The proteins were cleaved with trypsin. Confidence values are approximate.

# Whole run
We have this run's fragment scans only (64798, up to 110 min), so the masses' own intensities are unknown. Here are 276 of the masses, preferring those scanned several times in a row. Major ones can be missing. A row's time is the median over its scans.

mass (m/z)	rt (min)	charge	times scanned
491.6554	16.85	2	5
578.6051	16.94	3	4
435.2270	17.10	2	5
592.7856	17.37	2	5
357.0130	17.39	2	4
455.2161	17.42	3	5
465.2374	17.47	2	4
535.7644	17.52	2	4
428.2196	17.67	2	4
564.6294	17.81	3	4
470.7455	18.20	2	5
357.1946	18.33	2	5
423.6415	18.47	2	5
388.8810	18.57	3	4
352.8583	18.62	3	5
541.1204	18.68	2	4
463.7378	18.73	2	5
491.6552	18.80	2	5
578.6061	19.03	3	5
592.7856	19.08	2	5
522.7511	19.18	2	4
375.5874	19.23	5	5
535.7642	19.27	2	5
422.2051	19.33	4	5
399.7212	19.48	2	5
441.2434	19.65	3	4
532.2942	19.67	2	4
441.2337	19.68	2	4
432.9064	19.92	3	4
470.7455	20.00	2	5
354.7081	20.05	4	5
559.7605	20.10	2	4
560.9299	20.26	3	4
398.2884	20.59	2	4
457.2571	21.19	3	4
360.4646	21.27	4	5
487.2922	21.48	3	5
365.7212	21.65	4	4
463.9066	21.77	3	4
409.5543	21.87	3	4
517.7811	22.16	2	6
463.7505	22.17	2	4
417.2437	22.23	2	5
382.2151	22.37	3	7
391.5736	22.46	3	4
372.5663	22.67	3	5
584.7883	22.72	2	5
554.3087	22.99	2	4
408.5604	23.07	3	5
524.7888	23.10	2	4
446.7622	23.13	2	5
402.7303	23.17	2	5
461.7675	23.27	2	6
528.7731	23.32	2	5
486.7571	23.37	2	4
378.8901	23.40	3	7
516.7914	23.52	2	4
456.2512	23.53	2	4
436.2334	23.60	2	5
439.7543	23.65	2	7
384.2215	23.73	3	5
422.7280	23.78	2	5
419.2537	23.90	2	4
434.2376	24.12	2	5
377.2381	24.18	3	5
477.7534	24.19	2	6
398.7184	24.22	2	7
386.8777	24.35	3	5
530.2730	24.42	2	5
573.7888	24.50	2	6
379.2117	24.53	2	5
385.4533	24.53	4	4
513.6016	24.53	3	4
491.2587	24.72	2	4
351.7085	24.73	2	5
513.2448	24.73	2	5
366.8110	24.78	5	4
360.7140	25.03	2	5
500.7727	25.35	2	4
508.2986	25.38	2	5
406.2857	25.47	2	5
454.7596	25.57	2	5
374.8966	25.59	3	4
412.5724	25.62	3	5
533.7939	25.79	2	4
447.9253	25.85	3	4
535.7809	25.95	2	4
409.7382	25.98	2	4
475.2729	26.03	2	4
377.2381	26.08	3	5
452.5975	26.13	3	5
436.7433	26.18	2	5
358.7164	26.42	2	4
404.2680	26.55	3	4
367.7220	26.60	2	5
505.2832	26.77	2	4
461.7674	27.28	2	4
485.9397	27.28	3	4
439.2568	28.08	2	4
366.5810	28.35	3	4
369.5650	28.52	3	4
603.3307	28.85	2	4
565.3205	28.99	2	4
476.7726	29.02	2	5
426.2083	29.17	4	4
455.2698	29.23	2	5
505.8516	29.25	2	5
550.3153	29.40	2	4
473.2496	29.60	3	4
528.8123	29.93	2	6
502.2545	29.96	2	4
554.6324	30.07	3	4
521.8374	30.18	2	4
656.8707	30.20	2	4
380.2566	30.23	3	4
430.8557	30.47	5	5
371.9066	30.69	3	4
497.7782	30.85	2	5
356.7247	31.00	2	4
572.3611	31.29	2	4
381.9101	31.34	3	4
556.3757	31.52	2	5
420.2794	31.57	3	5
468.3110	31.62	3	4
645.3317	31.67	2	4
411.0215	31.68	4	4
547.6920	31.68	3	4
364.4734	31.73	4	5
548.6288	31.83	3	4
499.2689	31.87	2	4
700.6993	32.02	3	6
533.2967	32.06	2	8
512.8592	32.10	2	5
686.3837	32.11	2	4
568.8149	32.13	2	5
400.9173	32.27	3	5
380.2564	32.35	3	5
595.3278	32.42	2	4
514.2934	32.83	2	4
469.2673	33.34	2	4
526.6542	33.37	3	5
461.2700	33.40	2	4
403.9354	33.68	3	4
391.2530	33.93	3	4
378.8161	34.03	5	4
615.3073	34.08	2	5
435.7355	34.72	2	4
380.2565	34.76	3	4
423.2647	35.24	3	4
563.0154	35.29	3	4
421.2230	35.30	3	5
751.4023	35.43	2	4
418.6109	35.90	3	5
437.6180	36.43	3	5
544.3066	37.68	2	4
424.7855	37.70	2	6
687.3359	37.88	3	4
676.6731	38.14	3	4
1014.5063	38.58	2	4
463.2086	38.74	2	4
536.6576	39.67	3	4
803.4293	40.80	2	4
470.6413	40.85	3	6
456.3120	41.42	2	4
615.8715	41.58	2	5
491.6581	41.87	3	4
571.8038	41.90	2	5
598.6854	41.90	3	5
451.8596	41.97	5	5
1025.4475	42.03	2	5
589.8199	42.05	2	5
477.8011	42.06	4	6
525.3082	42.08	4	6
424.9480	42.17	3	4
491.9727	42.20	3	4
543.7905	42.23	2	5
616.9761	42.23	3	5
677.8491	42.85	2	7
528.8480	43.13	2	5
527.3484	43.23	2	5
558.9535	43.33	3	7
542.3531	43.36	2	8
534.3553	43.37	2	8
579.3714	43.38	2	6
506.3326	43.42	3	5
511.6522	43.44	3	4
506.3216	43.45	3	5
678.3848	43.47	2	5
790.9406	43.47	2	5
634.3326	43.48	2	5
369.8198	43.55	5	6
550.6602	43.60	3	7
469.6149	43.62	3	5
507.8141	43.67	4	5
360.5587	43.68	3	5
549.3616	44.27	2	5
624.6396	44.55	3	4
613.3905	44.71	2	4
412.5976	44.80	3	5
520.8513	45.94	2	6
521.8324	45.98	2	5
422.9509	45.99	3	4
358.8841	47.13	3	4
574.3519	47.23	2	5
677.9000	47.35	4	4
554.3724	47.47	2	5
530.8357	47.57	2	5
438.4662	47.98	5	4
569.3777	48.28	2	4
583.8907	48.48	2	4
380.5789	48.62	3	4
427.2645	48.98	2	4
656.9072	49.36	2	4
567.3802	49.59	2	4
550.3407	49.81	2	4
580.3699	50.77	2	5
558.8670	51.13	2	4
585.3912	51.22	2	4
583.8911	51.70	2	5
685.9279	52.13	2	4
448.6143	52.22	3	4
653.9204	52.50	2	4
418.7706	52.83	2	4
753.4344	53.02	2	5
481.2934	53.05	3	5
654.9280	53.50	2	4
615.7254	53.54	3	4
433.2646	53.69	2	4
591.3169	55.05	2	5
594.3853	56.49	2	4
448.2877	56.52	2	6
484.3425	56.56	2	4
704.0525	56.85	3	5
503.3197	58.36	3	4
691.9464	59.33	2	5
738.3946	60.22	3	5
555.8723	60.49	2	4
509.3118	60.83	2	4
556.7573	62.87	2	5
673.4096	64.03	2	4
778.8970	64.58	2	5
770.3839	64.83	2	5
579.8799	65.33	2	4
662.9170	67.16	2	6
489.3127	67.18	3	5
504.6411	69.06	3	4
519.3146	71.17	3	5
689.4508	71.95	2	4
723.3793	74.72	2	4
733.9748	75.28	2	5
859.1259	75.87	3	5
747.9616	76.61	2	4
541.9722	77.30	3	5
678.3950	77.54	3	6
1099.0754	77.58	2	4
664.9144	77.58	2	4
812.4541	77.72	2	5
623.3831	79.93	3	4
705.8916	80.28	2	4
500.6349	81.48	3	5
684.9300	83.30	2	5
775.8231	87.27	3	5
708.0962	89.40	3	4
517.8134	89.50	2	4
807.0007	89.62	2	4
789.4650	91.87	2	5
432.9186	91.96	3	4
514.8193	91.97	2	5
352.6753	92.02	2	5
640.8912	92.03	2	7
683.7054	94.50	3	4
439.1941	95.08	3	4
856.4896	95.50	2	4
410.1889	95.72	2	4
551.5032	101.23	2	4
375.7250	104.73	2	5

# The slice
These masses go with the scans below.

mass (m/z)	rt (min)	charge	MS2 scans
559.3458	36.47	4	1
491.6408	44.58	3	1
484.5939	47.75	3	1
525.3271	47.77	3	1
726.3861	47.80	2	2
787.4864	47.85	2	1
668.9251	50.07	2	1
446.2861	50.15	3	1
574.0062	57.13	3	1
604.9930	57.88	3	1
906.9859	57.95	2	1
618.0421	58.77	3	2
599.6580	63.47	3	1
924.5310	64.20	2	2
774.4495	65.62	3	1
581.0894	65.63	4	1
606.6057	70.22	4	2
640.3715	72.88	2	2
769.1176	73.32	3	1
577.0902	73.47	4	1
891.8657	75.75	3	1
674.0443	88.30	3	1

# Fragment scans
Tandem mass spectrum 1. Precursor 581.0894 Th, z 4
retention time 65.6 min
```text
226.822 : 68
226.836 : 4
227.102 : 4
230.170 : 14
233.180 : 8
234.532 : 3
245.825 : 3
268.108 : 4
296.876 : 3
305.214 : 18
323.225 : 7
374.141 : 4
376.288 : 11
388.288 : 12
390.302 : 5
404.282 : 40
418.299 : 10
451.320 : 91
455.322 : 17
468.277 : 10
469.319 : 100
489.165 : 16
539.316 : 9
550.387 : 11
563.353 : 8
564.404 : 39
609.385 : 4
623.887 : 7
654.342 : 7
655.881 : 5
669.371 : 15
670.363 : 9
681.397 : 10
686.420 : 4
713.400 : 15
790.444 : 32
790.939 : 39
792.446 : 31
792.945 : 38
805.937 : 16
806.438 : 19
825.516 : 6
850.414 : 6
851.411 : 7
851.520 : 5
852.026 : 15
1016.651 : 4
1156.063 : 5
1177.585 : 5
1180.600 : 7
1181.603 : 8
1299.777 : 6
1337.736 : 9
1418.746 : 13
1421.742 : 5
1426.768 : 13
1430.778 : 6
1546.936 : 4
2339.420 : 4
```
Explained peaks: whole tag = 305.214, internal PEM[Oxidation] = 374.141, a1 = 390.302, b1 = 418.299, y1 = 451.320, b3 2+ = 469.319, internal PEM[Oxidation]D = 489.165, y2 = 564.404, b6 2+ = 655.881, b7 2+ = 713.400, b9 2+ = 805.937, internal K[TMTpro]PEM[Oxidation] = 806.438, y4 = 825.516
First choice: [TMTpro]-ISK[TMTpro]PEM[Oxidation]DANFLK[TMTpro]
P(correct): 0.99

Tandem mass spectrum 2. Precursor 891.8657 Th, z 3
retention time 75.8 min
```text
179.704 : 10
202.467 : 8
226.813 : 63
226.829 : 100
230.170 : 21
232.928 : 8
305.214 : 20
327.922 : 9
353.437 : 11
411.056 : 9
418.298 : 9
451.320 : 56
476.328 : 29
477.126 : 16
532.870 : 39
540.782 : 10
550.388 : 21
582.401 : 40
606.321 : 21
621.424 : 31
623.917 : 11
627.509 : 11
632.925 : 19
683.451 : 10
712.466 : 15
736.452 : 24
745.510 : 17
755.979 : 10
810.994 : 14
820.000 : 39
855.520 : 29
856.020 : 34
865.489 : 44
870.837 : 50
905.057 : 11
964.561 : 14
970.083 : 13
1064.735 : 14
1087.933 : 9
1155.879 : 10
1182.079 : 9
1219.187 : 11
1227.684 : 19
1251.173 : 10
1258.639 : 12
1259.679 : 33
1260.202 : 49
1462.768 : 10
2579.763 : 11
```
Explained peaks: whole tag = 305.214, y1 = 451.320, b3 2+ = 476.328, b4 2+ = 532.870, y2 = 550.388, b5 2+ = 582.401, y3 = 621.424, b6-H2O 2+ = 623.917, b6 2+ = 632.925, b7 2+ = 683.451, y4 = 736.452, b10-H2O 2+ = 810.994, b10 2+ = 820.000, b11 2+ = 855.520, b11 2+ M+1 = 856.020, y5 = 865.489, b12 2+ = 905.057, y6 = 964.561, b4 = 1064.735
First choice: [TMTpro]-K[TMTpro]TLLVTTGSEAVEN[Deamidated]AVK[TMTpro]
P(correct): 0.99

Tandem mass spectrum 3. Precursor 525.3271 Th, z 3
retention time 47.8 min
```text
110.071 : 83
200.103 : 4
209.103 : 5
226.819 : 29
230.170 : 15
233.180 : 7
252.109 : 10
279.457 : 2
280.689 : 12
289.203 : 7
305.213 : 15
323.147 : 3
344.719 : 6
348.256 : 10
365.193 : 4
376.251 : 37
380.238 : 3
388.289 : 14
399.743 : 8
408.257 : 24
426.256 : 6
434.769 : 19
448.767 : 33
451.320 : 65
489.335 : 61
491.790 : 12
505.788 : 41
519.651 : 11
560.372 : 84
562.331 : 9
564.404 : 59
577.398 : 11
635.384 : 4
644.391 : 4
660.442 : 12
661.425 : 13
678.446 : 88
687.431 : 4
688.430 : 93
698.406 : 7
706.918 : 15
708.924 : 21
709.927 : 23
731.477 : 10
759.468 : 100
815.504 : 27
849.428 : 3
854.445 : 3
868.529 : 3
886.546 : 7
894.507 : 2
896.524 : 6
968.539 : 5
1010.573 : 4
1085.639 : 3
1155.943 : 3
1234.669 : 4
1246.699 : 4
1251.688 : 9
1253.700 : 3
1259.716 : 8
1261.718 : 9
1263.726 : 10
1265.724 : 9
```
Explained peaks: immonium H = 110.071, internal AQ = 200.103, internal AH = 209.103, internal HN = 252.109, whole tag = 305.213, internal AHN = 323.147, a1 = 348.256, internal HNL = 365.193, b1 = 376.251, y4-NH3 2+ = 399.743, y4 2+ = 408.257, b6 2+ = 448.767, y1 = 451.320, b2 = 489.335, b7 2+ = 505.788, precursor-NH3 3+ = 519.651, b3 = 560.372, b8 2+ = 562.331, y2 = 564.404, y3-NH3 = 661.425, y3 = 678.446, b4 = 688.430, a5 = 731.477, b5 = 759.468, y4 = 815.504, a6 = 868.529, y5 = 886.546, b6 = 896.524, b7 = 1010.573, y7 = 1085.639
First choice: [TMTpro]-ALAQAHNLK[TMTpro]
P(correct): 0.99

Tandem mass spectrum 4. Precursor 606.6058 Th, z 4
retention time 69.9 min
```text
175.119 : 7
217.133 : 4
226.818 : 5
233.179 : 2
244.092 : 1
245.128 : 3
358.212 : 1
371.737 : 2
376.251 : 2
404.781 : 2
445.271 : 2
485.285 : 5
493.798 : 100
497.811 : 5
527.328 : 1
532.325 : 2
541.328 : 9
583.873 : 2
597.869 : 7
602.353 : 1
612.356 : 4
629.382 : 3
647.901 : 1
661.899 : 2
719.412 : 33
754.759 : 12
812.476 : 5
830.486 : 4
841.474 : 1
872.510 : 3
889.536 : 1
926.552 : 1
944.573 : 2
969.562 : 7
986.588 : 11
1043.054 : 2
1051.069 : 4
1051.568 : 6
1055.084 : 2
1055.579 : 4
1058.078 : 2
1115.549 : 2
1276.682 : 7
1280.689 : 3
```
Explained peaks: y1 = 175.119, internal PF-CO = 217.133, internal QD = 244.092, internal PF = 245.128, internal PFL = 358.212, y6 2+ = 371.737, b1 = 376.251, b2 2+ = 404.781, y7 2+ = 445.271, y8-NH3 2+ = 485.285, y8 2+ = 493.798, b4 2+ = 497.811, b5-H2O 2+ = 532.325, b5 2+ = 541.328, b6 2+ = 597.869, precursor-NH3 4+ = 602.353, y5-NH3 = 612.356, y5 = 629.382, b7 2+ = 661.899, b8 2+ = 719.412, b10 2+ = 841.474, y7-NH3 = 872.510, y7 = 889.536, y8-NH3 = 969.562, y8 = 986.588
First choice: [TMTpro]-AK[TMTpro]GQ[Deamidated]SLQDPFLNALRR
P(correct): 0.95

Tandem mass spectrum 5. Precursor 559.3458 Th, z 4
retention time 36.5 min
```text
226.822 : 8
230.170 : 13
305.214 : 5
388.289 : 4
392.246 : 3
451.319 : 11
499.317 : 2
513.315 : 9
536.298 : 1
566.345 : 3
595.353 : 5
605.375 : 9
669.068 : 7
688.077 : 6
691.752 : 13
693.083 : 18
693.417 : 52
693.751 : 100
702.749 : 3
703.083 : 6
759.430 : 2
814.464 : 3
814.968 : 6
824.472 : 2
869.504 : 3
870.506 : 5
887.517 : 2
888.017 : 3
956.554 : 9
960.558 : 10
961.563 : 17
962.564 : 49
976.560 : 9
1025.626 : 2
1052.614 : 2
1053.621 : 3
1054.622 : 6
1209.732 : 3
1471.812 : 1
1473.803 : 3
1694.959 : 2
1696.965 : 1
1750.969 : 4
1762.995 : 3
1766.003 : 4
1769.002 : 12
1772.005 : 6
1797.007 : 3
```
Explained peaks: whole tag = 305.214, b1 = 392.246, y1 = 451.319, b5 2+ = 513.315, b3 = 536.298, y2 = 566.345, b9 3+ = 595.353, y5 2+ = 605.375, b5 = 1025.626, y5 = 1209.732
First choice: [TMTpro]-SGSGK[TMTpro]PNK[TMTpro]DK[TMTpro]
P(correct): 0.90

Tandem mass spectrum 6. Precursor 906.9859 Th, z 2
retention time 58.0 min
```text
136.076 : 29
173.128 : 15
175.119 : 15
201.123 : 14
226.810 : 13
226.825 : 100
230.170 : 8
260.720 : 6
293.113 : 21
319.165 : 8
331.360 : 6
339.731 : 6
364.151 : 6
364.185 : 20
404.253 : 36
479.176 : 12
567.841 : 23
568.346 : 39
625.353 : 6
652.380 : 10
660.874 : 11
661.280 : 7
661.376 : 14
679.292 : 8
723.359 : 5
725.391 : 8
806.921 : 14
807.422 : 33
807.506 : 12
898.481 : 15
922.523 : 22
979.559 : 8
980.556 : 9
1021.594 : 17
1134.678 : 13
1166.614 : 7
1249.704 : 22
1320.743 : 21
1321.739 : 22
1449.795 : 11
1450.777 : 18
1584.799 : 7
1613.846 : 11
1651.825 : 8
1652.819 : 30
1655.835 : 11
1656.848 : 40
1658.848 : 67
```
Explained peaks: immonium Y = 136.076, a2 = 173.128, y1 = 175.119, b2 = 201.123, internal YEA = 364.151, b3 = 364.185, internal YEAD = 479.176, y7 2+ = 567.841, y8 2+ = 625.353, y9 2+ = 660.874, b6-H2O = 661.280, y9 2+ M+1 = 661.376, b6 = 679.292, y10 2+ = 725.391, y11 2+ = 806.921, y4 = 807.506, precursor-NH3 2+ = 898.481, y5 = 922.523, y6 = 1021.594, y7 = 1134.678, y8 = 1249.704, y9 = 1320.743, y9 M+1 = 1321.739, y10 = 1449.795
First choice: SLYEADLVDEAK[TMTpro]R
P(correct): 0.99

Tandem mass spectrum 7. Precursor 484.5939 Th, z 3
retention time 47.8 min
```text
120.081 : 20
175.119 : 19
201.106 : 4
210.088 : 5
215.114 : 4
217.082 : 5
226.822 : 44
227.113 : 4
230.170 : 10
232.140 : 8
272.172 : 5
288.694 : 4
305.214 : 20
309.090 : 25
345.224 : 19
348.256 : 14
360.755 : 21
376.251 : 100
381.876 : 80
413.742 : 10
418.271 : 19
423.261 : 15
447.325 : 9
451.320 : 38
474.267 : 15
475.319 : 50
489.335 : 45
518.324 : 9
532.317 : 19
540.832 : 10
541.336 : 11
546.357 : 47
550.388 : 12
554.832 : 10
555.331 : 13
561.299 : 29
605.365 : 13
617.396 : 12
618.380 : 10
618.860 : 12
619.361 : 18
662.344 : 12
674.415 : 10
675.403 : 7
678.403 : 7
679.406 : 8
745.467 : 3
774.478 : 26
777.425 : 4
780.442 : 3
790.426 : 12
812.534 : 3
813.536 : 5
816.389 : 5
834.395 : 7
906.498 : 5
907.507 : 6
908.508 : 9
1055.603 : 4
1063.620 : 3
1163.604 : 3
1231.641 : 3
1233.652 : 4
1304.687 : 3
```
Explained peaks: y1 = 175.119, y2-NH3 = 215.114, y2 = 232.140, whole tag = 305.214, y3 = 345.224, a1 = 348.256, b1 = 376.251, y4 = 474.267, b2 = 489.335, y5 = 561.299, b3 = 618.380, y6 = 662.344, b4 = 675.403, b5 = 790.426, y8-H2O = 816.389, y8 = 834.395
First choice: [TMTpro]-ALEGDTSEIGR
P(correct): 0.99

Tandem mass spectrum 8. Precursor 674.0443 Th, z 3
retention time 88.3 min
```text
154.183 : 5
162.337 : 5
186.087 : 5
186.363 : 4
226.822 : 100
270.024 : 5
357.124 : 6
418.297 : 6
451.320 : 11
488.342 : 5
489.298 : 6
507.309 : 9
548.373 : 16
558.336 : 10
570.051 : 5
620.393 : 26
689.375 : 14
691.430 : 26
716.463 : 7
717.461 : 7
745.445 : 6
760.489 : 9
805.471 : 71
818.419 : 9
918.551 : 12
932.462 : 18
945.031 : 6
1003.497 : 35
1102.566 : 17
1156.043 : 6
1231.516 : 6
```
Explained peaks: internal AN = 186.087, b2-H2O = 489.298, b2 = 507.309, y5 = 558.336, b3 = 620.393, y6 = 689.375, b4 = 691.430, b5 = 805.471, y7 = 818.419, b6 = 918.551, y8 = 932.462, y9 = 1003.497, y10 = 1102.566
First choice: [TMTpro]-TTLANIVANEMGVNLR
P(correct): 0.99

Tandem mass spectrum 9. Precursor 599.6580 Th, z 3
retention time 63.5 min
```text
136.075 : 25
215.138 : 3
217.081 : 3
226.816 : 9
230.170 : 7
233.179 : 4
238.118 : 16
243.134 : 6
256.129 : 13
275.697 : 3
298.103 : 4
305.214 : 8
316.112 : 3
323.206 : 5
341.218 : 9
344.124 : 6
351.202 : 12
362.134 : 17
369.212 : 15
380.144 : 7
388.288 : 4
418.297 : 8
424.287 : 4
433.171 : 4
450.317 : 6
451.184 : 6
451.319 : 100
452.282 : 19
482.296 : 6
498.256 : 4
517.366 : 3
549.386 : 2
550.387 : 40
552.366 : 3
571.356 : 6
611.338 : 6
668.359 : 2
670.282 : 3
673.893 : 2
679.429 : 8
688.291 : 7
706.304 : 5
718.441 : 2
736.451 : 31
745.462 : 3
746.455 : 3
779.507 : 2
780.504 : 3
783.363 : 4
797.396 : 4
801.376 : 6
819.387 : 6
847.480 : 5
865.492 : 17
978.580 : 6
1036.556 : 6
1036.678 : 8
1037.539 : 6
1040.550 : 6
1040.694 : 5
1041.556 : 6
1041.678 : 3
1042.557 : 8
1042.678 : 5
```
Explained peaks: immonium Y = 136.075, internal TI = 215.138, b2 = 217.081, internal PGT-H2O = 238.118, internal IE = 243.134, internal PGT = 256.129, y2 2+ = 275.697, internal EGE-H2O = 298.103, whole tag = 305.214, internal EGE = 316.112, b3-H2O = 362.134, internal PGTI = 369.212, b3 = 380.144, b4-H2O = 433.171, b4 = 451.184, y1 = 451.319, internal PGTII = 482.296, y2 = 550.387, internal PGTIIE = 611.338, y10 2+ = 673.893, y3 = 679.429, b7-H2O = 688.291, b7 = 706.304, y4-H2O = 718.441, y4 = 736.451, b8-H2O = 801.376, b8 = 819.387, y5-H2O = 847.480, y5 = 865.492, y6 = 978.580
First choice: ESYAPGTIIEGEVK[TMTpro]
P(correct): 0.99

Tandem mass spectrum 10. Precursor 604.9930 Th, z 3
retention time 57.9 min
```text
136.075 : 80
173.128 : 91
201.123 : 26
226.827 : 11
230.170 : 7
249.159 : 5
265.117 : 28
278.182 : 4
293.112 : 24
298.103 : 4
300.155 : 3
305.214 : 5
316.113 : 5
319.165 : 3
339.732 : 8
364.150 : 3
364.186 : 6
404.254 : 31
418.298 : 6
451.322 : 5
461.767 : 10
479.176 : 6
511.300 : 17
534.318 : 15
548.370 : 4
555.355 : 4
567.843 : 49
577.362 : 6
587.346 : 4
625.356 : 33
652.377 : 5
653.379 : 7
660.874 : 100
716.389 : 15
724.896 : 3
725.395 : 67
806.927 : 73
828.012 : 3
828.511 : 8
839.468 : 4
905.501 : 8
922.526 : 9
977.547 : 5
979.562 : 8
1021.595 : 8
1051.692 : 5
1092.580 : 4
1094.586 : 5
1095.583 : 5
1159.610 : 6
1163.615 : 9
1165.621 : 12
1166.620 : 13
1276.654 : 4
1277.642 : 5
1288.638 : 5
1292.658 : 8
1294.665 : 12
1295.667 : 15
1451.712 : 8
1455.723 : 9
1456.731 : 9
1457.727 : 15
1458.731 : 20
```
Same neutral mass as scan 6, in a different charge state and at about the same time. Recurring here: scan 6's b3, y5, y6, y7 2+, y8 2+, y9 2+, y10 2+ and y11 2+.
Explained peaks: immonium Y = 136.075, a2 = 173.128, b2 = 201.123, internal YE-CO = 265.117, internal YE = 293.112, internal EAD-H2O = 298.103, internal ADL = 300.155, whole tag = 305.214, internal EAD = 316.113, y3 2+ = 339.732, internal YEA = 364.150, b3 = 364.186, y4 2+ = 404.254, y5 2+ = 461.767, internal YEAD = 479.176, y6 2+ = 511.300, y7 2+ = 567.843, y8 2+ = 625.356, y9 2+ = 660.874, y10-H2O 2+ = 716.389, y10 2+ = 725.395, y11 2+ = 806.927, y5-NH3 = 905.501, y5 = 922.526, y6 = 1021.595
First choice: SLYEADLVDEAK[TMTpro]R
P(correct): 0.99

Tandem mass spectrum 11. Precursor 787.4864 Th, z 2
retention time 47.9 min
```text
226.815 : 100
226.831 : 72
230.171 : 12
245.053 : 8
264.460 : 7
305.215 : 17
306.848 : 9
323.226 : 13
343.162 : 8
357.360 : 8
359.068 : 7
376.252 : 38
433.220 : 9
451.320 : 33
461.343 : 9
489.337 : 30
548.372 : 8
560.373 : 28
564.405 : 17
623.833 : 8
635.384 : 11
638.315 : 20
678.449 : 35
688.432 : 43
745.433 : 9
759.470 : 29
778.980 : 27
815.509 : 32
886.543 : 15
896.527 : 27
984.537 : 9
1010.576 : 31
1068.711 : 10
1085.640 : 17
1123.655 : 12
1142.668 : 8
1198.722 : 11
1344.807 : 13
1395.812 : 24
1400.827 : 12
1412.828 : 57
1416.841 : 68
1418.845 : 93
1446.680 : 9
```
Same neutral mass as scan 3, at another charge and at about the same time. Recurring here: scan 3's b6, b7, y1, y2, y3, y4, y5 and y7.
Explained peaks: whole tag = 305.215, b1 = 376.252, y1 = 451.320, a2 = 461.343, b2 = 489.337, b3 = 560.373, y2 = 564.405, y3 = 678.449, b4 = 688.432, b5 = 759.470, precursor-NH3 2+ = 778.980, y4 = 815.509, y5 = 886.543, b6 = 896.527, b7 = 1010.576, y7 = 1085.640, b8 = 1123.655, y8 = 1198.722
First choice: [TMTpro]-ALAQAHNLK[TMTpro]
P(correct): 0.99

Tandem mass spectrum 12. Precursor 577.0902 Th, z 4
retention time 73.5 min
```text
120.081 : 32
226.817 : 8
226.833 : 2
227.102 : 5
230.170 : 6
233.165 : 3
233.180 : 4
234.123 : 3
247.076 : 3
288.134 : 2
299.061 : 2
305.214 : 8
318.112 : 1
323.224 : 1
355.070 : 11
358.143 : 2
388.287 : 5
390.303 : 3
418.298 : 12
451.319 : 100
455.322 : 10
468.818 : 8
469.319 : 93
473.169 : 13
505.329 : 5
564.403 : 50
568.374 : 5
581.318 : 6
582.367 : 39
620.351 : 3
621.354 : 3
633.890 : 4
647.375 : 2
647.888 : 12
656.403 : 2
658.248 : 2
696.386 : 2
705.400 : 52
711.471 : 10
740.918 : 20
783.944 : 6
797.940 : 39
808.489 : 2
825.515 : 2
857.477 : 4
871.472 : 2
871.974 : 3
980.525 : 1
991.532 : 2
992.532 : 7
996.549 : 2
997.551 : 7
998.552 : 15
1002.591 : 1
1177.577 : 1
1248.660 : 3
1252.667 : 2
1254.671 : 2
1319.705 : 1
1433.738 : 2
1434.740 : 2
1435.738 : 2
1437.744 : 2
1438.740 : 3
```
Relative to scan 1, the neutral mass is about 16.00 Da lighter. Shared peaks include that scan's b1, b3 2+, y1, y2 and y4. Moved by the same mass, divided by the ion's charge: that scan's b6 2+ to 647.888, b7 2+ to 705.400, b9 2+ to 797.940.
Explained peaks: immonium F = 120.081, internal PE = 227.102, internal MD = 247.076, whole tag = 305.214, internal MDA = 318.112, internal PEM = 358.143, a1 = 390.303, b1 = 418.298, y1 = 451.319, b3 2+ = 469.319, internal PEMD = 473.169, b2 = 505.329, y2 = 564.403, b5 2+ = 582.367, b6 2+ = 647.888, internal PEMDAN = 658.248, b7 2+ = 705.400, y3 = 711.471, b8 2+ = 740.918, b9 2+ = 797.940, y4-NH3 = 808.489, y4 = 825.515, b10 2+ = 871.472, b10 2+ M+1 = 871.974
First choice: [TMTpro]-ISK[TMTpro]PEMDANFLK[TMTpro]
P(correct): 0.99

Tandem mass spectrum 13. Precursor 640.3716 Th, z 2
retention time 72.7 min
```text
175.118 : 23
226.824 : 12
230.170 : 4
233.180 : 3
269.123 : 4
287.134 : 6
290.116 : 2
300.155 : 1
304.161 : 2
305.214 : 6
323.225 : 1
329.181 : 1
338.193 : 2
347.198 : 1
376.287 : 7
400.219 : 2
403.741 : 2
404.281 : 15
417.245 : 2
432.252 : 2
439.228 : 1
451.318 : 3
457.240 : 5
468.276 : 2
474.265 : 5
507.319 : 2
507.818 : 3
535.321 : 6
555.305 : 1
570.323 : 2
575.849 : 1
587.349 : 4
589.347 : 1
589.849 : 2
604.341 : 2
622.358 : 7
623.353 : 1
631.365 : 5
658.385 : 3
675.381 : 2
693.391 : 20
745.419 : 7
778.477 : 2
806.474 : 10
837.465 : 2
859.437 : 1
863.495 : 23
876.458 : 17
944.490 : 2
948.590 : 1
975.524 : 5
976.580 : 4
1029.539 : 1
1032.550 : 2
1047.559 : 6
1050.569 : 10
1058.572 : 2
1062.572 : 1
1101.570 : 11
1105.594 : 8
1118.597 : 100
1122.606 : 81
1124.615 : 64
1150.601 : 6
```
Explained peaks: y1 = 175.118, y2-NH3 = 287.134, internal MSA = 290.116, internal GLE = 300.155, y2 = 304.161, whole tag = 305.214, internal SALG = 329.181, a1 = 376.287, y3-NH3 = 400.219, b1 = 404.281, y3 = 417.245, y4-NH3 = 457.240, y4 = 474.265, b2 = 535.321, y5-NH3 = 570.323, y5 = 587.349, b3-H2O = 604.341, b3 = 622.358, precursor-H2O 2+ = 631.365, y6 = 658.385, b4-H2O = 675.381, b4 = 693.391, y7 = 745.419, a5 = 778.477, b5 = 806.474, y8-NH3 = 859.437, b6 = 863.495, y8 = 876.458, a7 = 948.590, b7 = 976.580
First choice: [TMTpro]-VMSALGLER
P(correct): 0.99

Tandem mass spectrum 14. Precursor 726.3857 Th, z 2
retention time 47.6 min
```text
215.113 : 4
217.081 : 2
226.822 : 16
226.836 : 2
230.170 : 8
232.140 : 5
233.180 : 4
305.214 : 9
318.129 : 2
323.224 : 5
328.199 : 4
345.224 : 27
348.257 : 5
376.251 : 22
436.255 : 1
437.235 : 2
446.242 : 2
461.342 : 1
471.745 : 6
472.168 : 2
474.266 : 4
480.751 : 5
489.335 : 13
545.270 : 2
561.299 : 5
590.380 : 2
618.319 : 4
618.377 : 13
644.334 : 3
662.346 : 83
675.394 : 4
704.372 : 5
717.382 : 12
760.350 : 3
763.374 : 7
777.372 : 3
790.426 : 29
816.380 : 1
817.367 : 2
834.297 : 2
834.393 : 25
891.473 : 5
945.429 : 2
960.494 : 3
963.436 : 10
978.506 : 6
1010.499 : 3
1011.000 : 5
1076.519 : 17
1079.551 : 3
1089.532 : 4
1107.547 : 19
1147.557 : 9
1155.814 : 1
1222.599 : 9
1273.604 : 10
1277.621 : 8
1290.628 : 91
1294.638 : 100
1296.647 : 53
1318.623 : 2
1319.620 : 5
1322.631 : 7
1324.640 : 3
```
The same neutral mass as scan 7, in a different charge state and at about the same time. Recurring here: scan 7's b4, b5, y2, y3, y4, y5, y6 and y8.
Explained peaks: y2-NH3 = 215.113, internal DT = 217.081, y2 = 232.140, whole tag = 305.214, internal TSE = 318.129, y3-NH3 = 328.199, y3 = 345.224, a1 = 348.257, b1 = 376.251, a2 = 461.342, y4 = 474.266, b2 = 489.335, y5 = 561.299, a3 = 590.380, b3 = 618.377, y6-H2O = 644.334, y6 = 662.346, b4 = 675.394, precursor-H2O 2+ = 717.382, y7-NH3 = 760.350, y7 = 777.372, b5 = 790.426, y8-H2O = 816.380, y8-NH3 = 817.367, y8 = 834.393, b6 = 891.473, y9-H2O = 945.429, b7-H2O = 960.494, y9 = 963.436, b7 = 978.506, y10 = 1076.519, a8 = 1079.551, b8-H2O = 1089.532, b8 = 1107.547
First choice: [TMTpro]-ALEGDTSEIGR
P(correct): 0.99

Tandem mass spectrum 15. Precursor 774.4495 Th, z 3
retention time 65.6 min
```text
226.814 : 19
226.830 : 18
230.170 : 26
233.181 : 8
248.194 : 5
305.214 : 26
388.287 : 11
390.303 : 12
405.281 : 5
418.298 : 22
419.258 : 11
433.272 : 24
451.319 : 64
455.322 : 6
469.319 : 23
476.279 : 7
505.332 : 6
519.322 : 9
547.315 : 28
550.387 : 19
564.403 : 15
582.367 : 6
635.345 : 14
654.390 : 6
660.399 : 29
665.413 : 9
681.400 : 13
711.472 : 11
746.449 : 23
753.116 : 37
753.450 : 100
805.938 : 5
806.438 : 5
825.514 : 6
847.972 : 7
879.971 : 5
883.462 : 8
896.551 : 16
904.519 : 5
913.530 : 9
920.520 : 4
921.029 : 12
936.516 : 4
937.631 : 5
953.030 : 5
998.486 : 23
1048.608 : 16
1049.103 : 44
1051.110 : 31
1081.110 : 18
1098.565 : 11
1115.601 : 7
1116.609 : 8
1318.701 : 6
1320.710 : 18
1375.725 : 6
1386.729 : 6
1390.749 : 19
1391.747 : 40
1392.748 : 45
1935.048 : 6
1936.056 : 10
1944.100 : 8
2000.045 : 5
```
The same neutral mass as scan 1, in a different charge state and at about the same time. The peaks in common include scan 1's b1, b3 2+, b9 2+, y1, y2 and y4.
Explained peaks: whole tag = 305.214, a1 = 390.303, b1 = 418.298, y1 = 451.319, b3 2+ = 469.319, b2 = 505.332, y2 = 564.403, b5 2+ = 582.367, y3 = 711.472, precursor-CH4SO 3+ = 753.116, b9 2+ = 805.938, b9 2+ M+1 = 806.438, y4 = 825.514, y5 = 896.551, b3 = 937.631, y9-CH4SO = 1320.710
First choice: [TMTpro]-ISK[TMTpro]PEM[Oxidation]DANFLK[TMTpro]
P(correct): 0.99

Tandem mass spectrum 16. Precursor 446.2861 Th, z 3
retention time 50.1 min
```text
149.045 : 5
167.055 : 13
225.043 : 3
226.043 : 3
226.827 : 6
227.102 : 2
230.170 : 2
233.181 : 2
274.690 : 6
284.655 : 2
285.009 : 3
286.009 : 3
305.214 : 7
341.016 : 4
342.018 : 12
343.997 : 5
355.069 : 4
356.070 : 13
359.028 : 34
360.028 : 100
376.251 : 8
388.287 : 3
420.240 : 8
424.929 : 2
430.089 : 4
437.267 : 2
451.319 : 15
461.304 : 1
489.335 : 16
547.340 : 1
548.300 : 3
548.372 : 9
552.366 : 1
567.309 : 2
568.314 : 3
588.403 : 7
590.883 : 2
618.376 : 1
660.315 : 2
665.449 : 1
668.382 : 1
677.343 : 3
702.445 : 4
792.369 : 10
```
Explained peaks: y2 2+ = 274.690, whole tag = 305.214, b1 = 376.251, y1 = 451.319, b2 = 489.335, y2 = 548.372, b3 = 588.403, y3-NH3 = 618.376, b4 = 702.445
First choice: [TMTpro]-ALVNSPK[TMTpro]
P(correct): 0.98

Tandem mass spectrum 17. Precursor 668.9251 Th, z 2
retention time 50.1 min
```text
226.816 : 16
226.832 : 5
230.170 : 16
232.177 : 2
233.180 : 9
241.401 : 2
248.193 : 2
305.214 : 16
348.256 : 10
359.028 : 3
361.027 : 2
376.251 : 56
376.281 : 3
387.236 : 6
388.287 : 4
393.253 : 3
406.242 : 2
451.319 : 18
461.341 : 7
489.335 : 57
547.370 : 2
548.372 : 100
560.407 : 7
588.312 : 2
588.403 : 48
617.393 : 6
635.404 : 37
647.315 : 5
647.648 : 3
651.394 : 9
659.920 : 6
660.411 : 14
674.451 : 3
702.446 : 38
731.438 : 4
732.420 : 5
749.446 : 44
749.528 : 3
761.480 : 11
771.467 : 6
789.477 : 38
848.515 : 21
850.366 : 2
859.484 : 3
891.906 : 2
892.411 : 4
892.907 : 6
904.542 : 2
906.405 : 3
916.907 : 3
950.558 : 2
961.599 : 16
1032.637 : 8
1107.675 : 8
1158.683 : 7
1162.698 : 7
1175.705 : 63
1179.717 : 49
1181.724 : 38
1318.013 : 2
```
The same neutral mass as scan 16, at another charge and at about the same time. The peaks in common include scan 16's b1, b2, b3, b4, y1 and y2.
Explained peaks: whole tag = 305.214, a1 = 348.256, b1 = 376.251, y1 = 451.319, a2 = 461.341, b2 = 489.335, y2 = 548.372, a3 = 560.407, b3 = 588.403, y3-H2O = 617.393, y3 = 635.404, precursor-H2O 2+ = 659.920, precursor-NH3 2+ = 660.411, a4 = 674.451, b4 = 702.446, y4-H2O = 731.438, y4-NH3 = 732.420, y4 = 749.446, a5 = 761.480, b5-H2O = 771.467, b5 = 789.477, y5 = 848.515, y6 = 961.599
First choice: [TMTpro]-ALVNSPK[TMTpro]
P(correct): 0.99

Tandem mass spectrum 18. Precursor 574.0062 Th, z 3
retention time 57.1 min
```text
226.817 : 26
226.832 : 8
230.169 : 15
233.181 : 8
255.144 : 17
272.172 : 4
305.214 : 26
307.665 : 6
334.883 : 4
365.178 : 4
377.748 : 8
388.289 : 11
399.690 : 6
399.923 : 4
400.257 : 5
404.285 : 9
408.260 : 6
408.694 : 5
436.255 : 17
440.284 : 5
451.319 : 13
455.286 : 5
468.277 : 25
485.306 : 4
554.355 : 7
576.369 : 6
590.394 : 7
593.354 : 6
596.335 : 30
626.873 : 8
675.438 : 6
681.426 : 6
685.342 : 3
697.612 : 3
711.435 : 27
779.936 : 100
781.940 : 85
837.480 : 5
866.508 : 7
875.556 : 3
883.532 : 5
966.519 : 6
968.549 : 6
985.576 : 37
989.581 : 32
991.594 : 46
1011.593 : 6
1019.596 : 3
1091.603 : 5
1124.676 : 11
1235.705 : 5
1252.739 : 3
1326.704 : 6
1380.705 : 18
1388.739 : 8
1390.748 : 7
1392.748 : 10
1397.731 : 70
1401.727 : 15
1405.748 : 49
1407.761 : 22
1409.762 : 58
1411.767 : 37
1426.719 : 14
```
Explained peaks: whole tag = 305.214, y3 2+ = 377.748, a1 = 440.284, b1 = 468.277, y2-NH3 = 590.394, b2 = 596.335, y7 2+ = 626.873, a3 = 681.426, b4 = 837.480, y4-NH3 = 866.508, y4 = 883.532, b5 = 966.519, y5 = 1011.593, y6 = 1124.676, y7-NH3 = 1235.705, y7 = 1252.739
First choice: [TMTpro]-YQLQEFK[TMTpro]R
P(correct): 0.90

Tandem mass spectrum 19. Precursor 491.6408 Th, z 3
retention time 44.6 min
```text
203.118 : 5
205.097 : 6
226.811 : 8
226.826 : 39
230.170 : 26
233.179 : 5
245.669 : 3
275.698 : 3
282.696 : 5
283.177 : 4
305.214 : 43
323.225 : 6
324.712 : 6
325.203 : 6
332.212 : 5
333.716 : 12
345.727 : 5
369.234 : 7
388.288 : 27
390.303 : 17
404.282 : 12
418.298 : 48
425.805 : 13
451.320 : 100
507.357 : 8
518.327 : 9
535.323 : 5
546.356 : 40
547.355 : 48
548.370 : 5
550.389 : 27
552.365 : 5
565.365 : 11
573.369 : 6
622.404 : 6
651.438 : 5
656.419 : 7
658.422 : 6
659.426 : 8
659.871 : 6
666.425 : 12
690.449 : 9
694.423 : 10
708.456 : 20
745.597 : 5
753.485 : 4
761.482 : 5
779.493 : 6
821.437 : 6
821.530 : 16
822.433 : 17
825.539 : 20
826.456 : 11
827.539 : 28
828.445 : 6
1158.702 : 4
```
Explained peaks: b2 2+ = 245.669, y2 2+ = 275.698, whole tag = 305.214, y4-H2O 2+ = 345.727, y1 = 451.320, b3 = 547.355, y2 = 550.389, y3 = 651.438, a4 = 666.425, y4-H2O = 690.449, b4 = 694.423, y4 = 708.456, y5-H2O = 761.482, y5 = 779.493
First choice: GK[TMTpro]GFAGTVK[TMTpro]
P(correct): 0.99

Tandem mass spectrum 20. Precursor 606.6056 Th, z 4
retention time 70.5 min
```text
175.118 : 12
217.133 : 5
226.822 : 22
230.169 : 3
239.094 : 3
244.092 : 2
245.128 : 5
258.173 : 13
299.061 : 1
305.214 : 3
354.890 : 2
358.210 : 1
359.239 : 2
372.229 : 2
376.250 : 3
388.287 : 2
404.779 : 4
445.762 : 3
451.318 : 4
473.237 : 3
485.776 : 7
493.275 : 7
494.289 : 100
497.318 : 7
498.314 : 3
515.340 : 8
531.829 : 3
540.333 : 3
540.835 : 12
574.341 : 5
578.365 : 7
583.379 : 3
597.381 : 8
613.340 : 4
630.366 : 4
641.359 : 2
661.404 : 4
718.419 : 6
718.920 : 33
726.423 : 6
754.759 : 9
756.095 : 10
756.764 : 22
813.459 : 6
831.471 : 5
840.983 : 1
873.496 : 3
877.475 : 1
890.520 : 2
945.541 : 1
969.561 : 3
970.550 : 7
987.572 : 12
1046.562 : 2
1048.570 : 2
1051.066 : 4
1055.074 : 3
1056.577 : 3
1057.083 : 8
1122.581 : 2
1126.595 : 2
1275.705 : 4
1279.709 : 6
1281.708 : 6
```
The same precursor as scan 4. A modification may sit on another residue here, which would move the fragments between the two sites. The peaks in common include that scan's b1, b2 2+ and y1.
Explained peaks: y1 = 175.118, internal PF-CO = 217.133, internal QD = 244.092, internal PF = 245.128, y4 2+ = 258.173, whole tag = 305.214, internal PFL = 358.210, y6 2+ = 372.229, b1 = 376.250, b2 2+ = 404.779, y7 2+ = 445.762, internal DPFL = 473.237, y8-NH3 2+ = 485.776, y8 2+ = 494.289, b4 2+ = 497.318, y4-NH3 = 498.314, y4 = 515.340, b5-H2O 2+ = 531.829, b5 2+ = 540.835, b6 2+ = 597.381, y5-NH3 = 613.340, y5 = 630.366, b7 2+ = 661.404, b8 2+ = 718.920, y6-NH3 = 726.423, b10 2+ = 840.983, y7-NH3 = 873.496, y7 = 890.520, y8-NH3 = 970.550, y8 = 987.572
First choice: [TMTpro]-AK[TMTpro]GQSLQDPFLN[Deamidated]ALRR
P(correct): 0.99

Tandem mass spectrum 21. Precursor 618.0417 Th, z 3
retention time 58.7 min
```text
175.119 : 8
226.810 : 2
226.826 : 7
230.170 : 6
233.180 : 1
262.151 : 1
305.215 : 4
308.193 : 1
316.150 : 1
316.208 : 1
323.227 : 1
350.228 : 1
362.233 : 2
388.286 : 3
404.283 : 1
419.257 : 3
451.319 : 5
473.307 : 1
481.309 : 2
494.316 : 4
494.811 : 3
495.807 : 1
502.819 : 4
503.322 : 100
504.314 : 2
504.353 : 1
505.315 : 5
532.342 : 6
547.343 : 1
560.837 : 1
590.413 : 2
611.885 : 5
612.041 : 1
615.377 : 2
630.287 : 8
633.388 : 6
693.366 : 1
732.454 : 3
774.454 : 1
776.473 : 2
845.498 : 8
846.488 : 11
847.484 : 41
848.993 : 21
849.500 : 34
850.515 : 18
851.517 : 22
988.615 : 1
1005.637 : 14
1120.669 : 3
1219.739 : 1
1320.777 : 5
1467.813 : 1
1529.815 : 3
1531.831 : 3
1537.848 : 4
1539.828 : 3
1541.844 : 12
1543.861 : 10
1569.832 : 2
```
Explained peaks: y1 = 175.119, y2 = 262.151, whole tag = 305.215, internal TVD = 316.150, b1 = 362.233, b2 = 419.257, y6-H2O 2+ = 494.316, y6-NH3 2+ = 494.811, y6 2+ = 503.322, b3 = 532.342, y7 2+ = 560.837, precursor-H2O 3+ = 612.041, b4-H2O = 615.377, b4 = 633.388, b5 = 732.454, b6 = 847.484, y6-NH3 = 988.615, y6 = 1005.637, y7 = 1120.669, y8 = 1219.739, y9 = 1320.777
First choice: [TMTpro]-GGITVDPTK[TMTpro]LSR
P(correct): 0.99

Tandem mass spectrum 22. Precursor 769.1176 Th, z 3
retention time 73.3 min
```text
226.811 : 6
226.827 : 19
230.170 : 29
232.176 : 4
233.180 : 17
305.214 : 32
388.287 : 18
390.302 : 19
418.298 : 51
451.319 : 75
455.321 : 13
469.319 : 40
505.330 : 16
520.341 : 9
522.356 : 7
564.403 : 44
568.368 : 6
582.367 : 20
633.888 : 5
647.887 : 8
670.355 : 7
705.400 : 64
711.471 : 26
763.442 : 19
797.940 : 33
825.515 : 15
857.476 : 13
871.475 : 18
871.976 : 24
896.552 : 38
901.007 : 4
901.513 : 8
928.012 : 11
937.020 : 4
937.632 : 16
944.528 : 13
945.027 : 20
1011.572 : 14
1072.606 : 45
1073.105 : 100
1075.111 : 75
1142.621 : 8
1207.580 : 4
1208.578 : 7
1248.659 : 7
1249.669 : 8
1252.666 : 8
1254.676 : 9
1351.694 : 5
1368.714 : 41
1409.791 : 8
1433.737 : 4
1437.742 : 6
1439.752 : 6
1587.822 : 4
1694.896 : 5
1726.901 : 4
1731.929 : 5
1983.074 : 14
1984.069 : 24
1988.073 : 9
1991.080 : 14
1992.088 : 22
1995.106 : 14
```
Same neutral mass as scan 12, in a different charge state and at about the same time. Recurring here: that scan's b6 2+, b7 2+, b9 2+, b10 2+, y1, y2, y3 and y4.
Explained peaks: whole tag = 305.214, a1 = 390.302, b1 = 418.298, y1 = 451.319, b3 2+ = 469.319, b2 = 505.330, internal SK[TMTpro] = 520.341, y2 = 564.403, b5 2+ = 582.367, b6 2+ = 647.887, b7 2+ = 705.400, y3 = 711.471, precursor-NH3 3+ = 763.442, b9 2+ = 797.940, y4 = 825.515, b10 2+ = 871.475, b10 2+ M+1 = 871.976, y5 = 896.552, y10 2+ = 901.007, y10 2+ M+1 = 901.513, b11 2+ = 928.012, b3 = 937.632, y11 2+ = 944.528, y11 2+ M+1 = 945.027, y6 = 1011.572, y7 = 1142.621, y9-NH3 = 1351.694, y9 = 1368.714, b7 = 1409.791
First choice: [TMTpro]-ISK[TMTpro]PEMDANFLK[TMTpro]
P(correct): 0.99

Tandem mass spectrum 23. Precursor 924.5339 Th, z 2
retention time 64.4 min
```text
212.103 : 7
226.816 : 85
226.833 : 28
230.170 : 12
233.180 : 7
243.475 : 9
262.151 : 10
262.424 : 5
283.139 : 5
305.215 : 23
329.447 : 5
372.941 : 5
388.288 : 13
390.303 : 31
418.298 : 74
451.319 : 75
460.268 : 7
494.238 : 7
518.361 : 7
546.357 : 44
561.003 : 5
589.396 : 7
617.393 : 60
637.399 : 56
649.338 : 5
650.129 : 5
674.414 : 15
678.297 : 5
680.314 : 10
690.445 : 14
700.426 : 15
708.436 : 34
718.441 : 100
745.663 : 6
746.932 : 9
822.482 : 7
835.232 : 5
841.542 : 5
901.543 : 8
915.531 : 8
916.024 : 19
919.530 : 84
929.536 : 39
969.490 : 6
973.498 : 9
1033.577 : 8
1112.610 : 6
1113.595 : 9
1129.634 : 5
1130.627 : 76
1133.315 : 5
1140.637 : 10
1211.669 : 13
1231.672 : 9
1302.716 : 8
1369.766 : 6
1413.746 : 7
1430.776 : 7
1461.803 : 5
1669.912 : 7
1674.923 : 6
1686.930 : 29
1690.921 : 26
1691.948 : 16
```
Explained peaks: internal PN = 212.103, internal PNA = 283.139, whole tag = 305.215, a1 = 390.303, b1 = 418.298, y1 = 451.319, y5 2+ = 460.268, internal PNPNA = 494.238, a2 = 518.361, b2 = 546.357, a3 = 589.396, b3 = 617.393, y2 = 637.399, internal PNPNAW = 680.314, a4 = 690.445, b4-H2O = 700.426, y3 = 708.436, b4 = 718.441, y4 = 822.482, a6 = 901.543, precursor-H2O 2+ = 915.531, precursor-NH3 2+ = 916.024, y5 = 919.530, b6 = 929.536, y6 = 1033.577, y7-NH3 = 1113.595, y7 = 1130.627, b8 = 1140.637, b9 = 1211.669, y8 = 1231.672, y9 = 1302.716, y10-NH3 = 1413.746, y10 = 1430.776
First choice: [TMTpro]-IQATPNPNAWK[TMTpro]
P(correct): 0.99

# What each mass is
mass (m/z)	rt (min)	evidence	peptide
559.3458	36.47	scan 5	[TMTpro]-SGSGK[TMTpro]PNK[TMTpro]DK[TMTpro]
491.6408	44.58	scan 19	GK[TMTpro]GFAGTVK[TMTpro]
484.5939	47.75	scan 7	[TMTpro]-ALEGDTSEIGR
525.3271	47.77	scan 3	[TMTpro]-ALAQAHNLK[TMTpro]
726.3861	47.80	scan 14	[TMTpro]-ALEGDTSEIGR
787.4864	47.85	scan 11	[TMTpro]-ALAQAHNLK[TMTpro]
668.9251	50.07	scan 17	[TMTpro]-ALVNSPK[TMTpro]
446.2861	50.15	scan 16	[TMTpro]-ALVNSPK[TMTpro]
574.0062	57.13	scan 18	[TMTpro]-YQLQEFK[TMTpro]R
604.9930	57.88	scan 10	SLYEADLVDEAK[TMTpro]R
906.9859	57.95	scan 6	SLYEADLVDEAK[TMTpro]R
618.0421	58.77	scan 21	[TMTpro]-GGITVDPTK[TMTpro]LSR
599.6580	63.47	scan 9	ESYAPGTIIEGEVK[TMTpro]
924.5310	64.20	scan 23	[TMTpro]-IQATPNPNAWK[TMTpro]
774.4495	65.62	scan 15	[TMTpro]-ISK[TMTpro]PEM[Oxidation]DANFLK[TMTpro]
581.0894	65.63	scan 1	[TMTpro]-ISK[TMTpro]PEM[Oxidation]DANFLK[TMTpro]
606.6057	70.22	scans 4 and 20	[TMTpro]-AK[TMTpro]GQSLQDPFLN[Deamidated]ALRR
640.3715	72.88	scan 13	[TMTpro]-VMSALGLER
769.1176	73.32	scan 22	[TMTpro]-ISK[TMTpro]PEMDANFLK[TMTpro]
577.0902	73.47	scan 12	[TMTpro]-ISK[TMTpro]PEMDANFLK[TMTpro]
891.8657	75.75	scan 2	[TMTpro]-K[TMTpro]TLLVTTGSEAVEN[Deamidated]AVK[TMTpro]
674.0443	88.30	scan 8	[TMTpro]-TTLANIVANEMGVNLR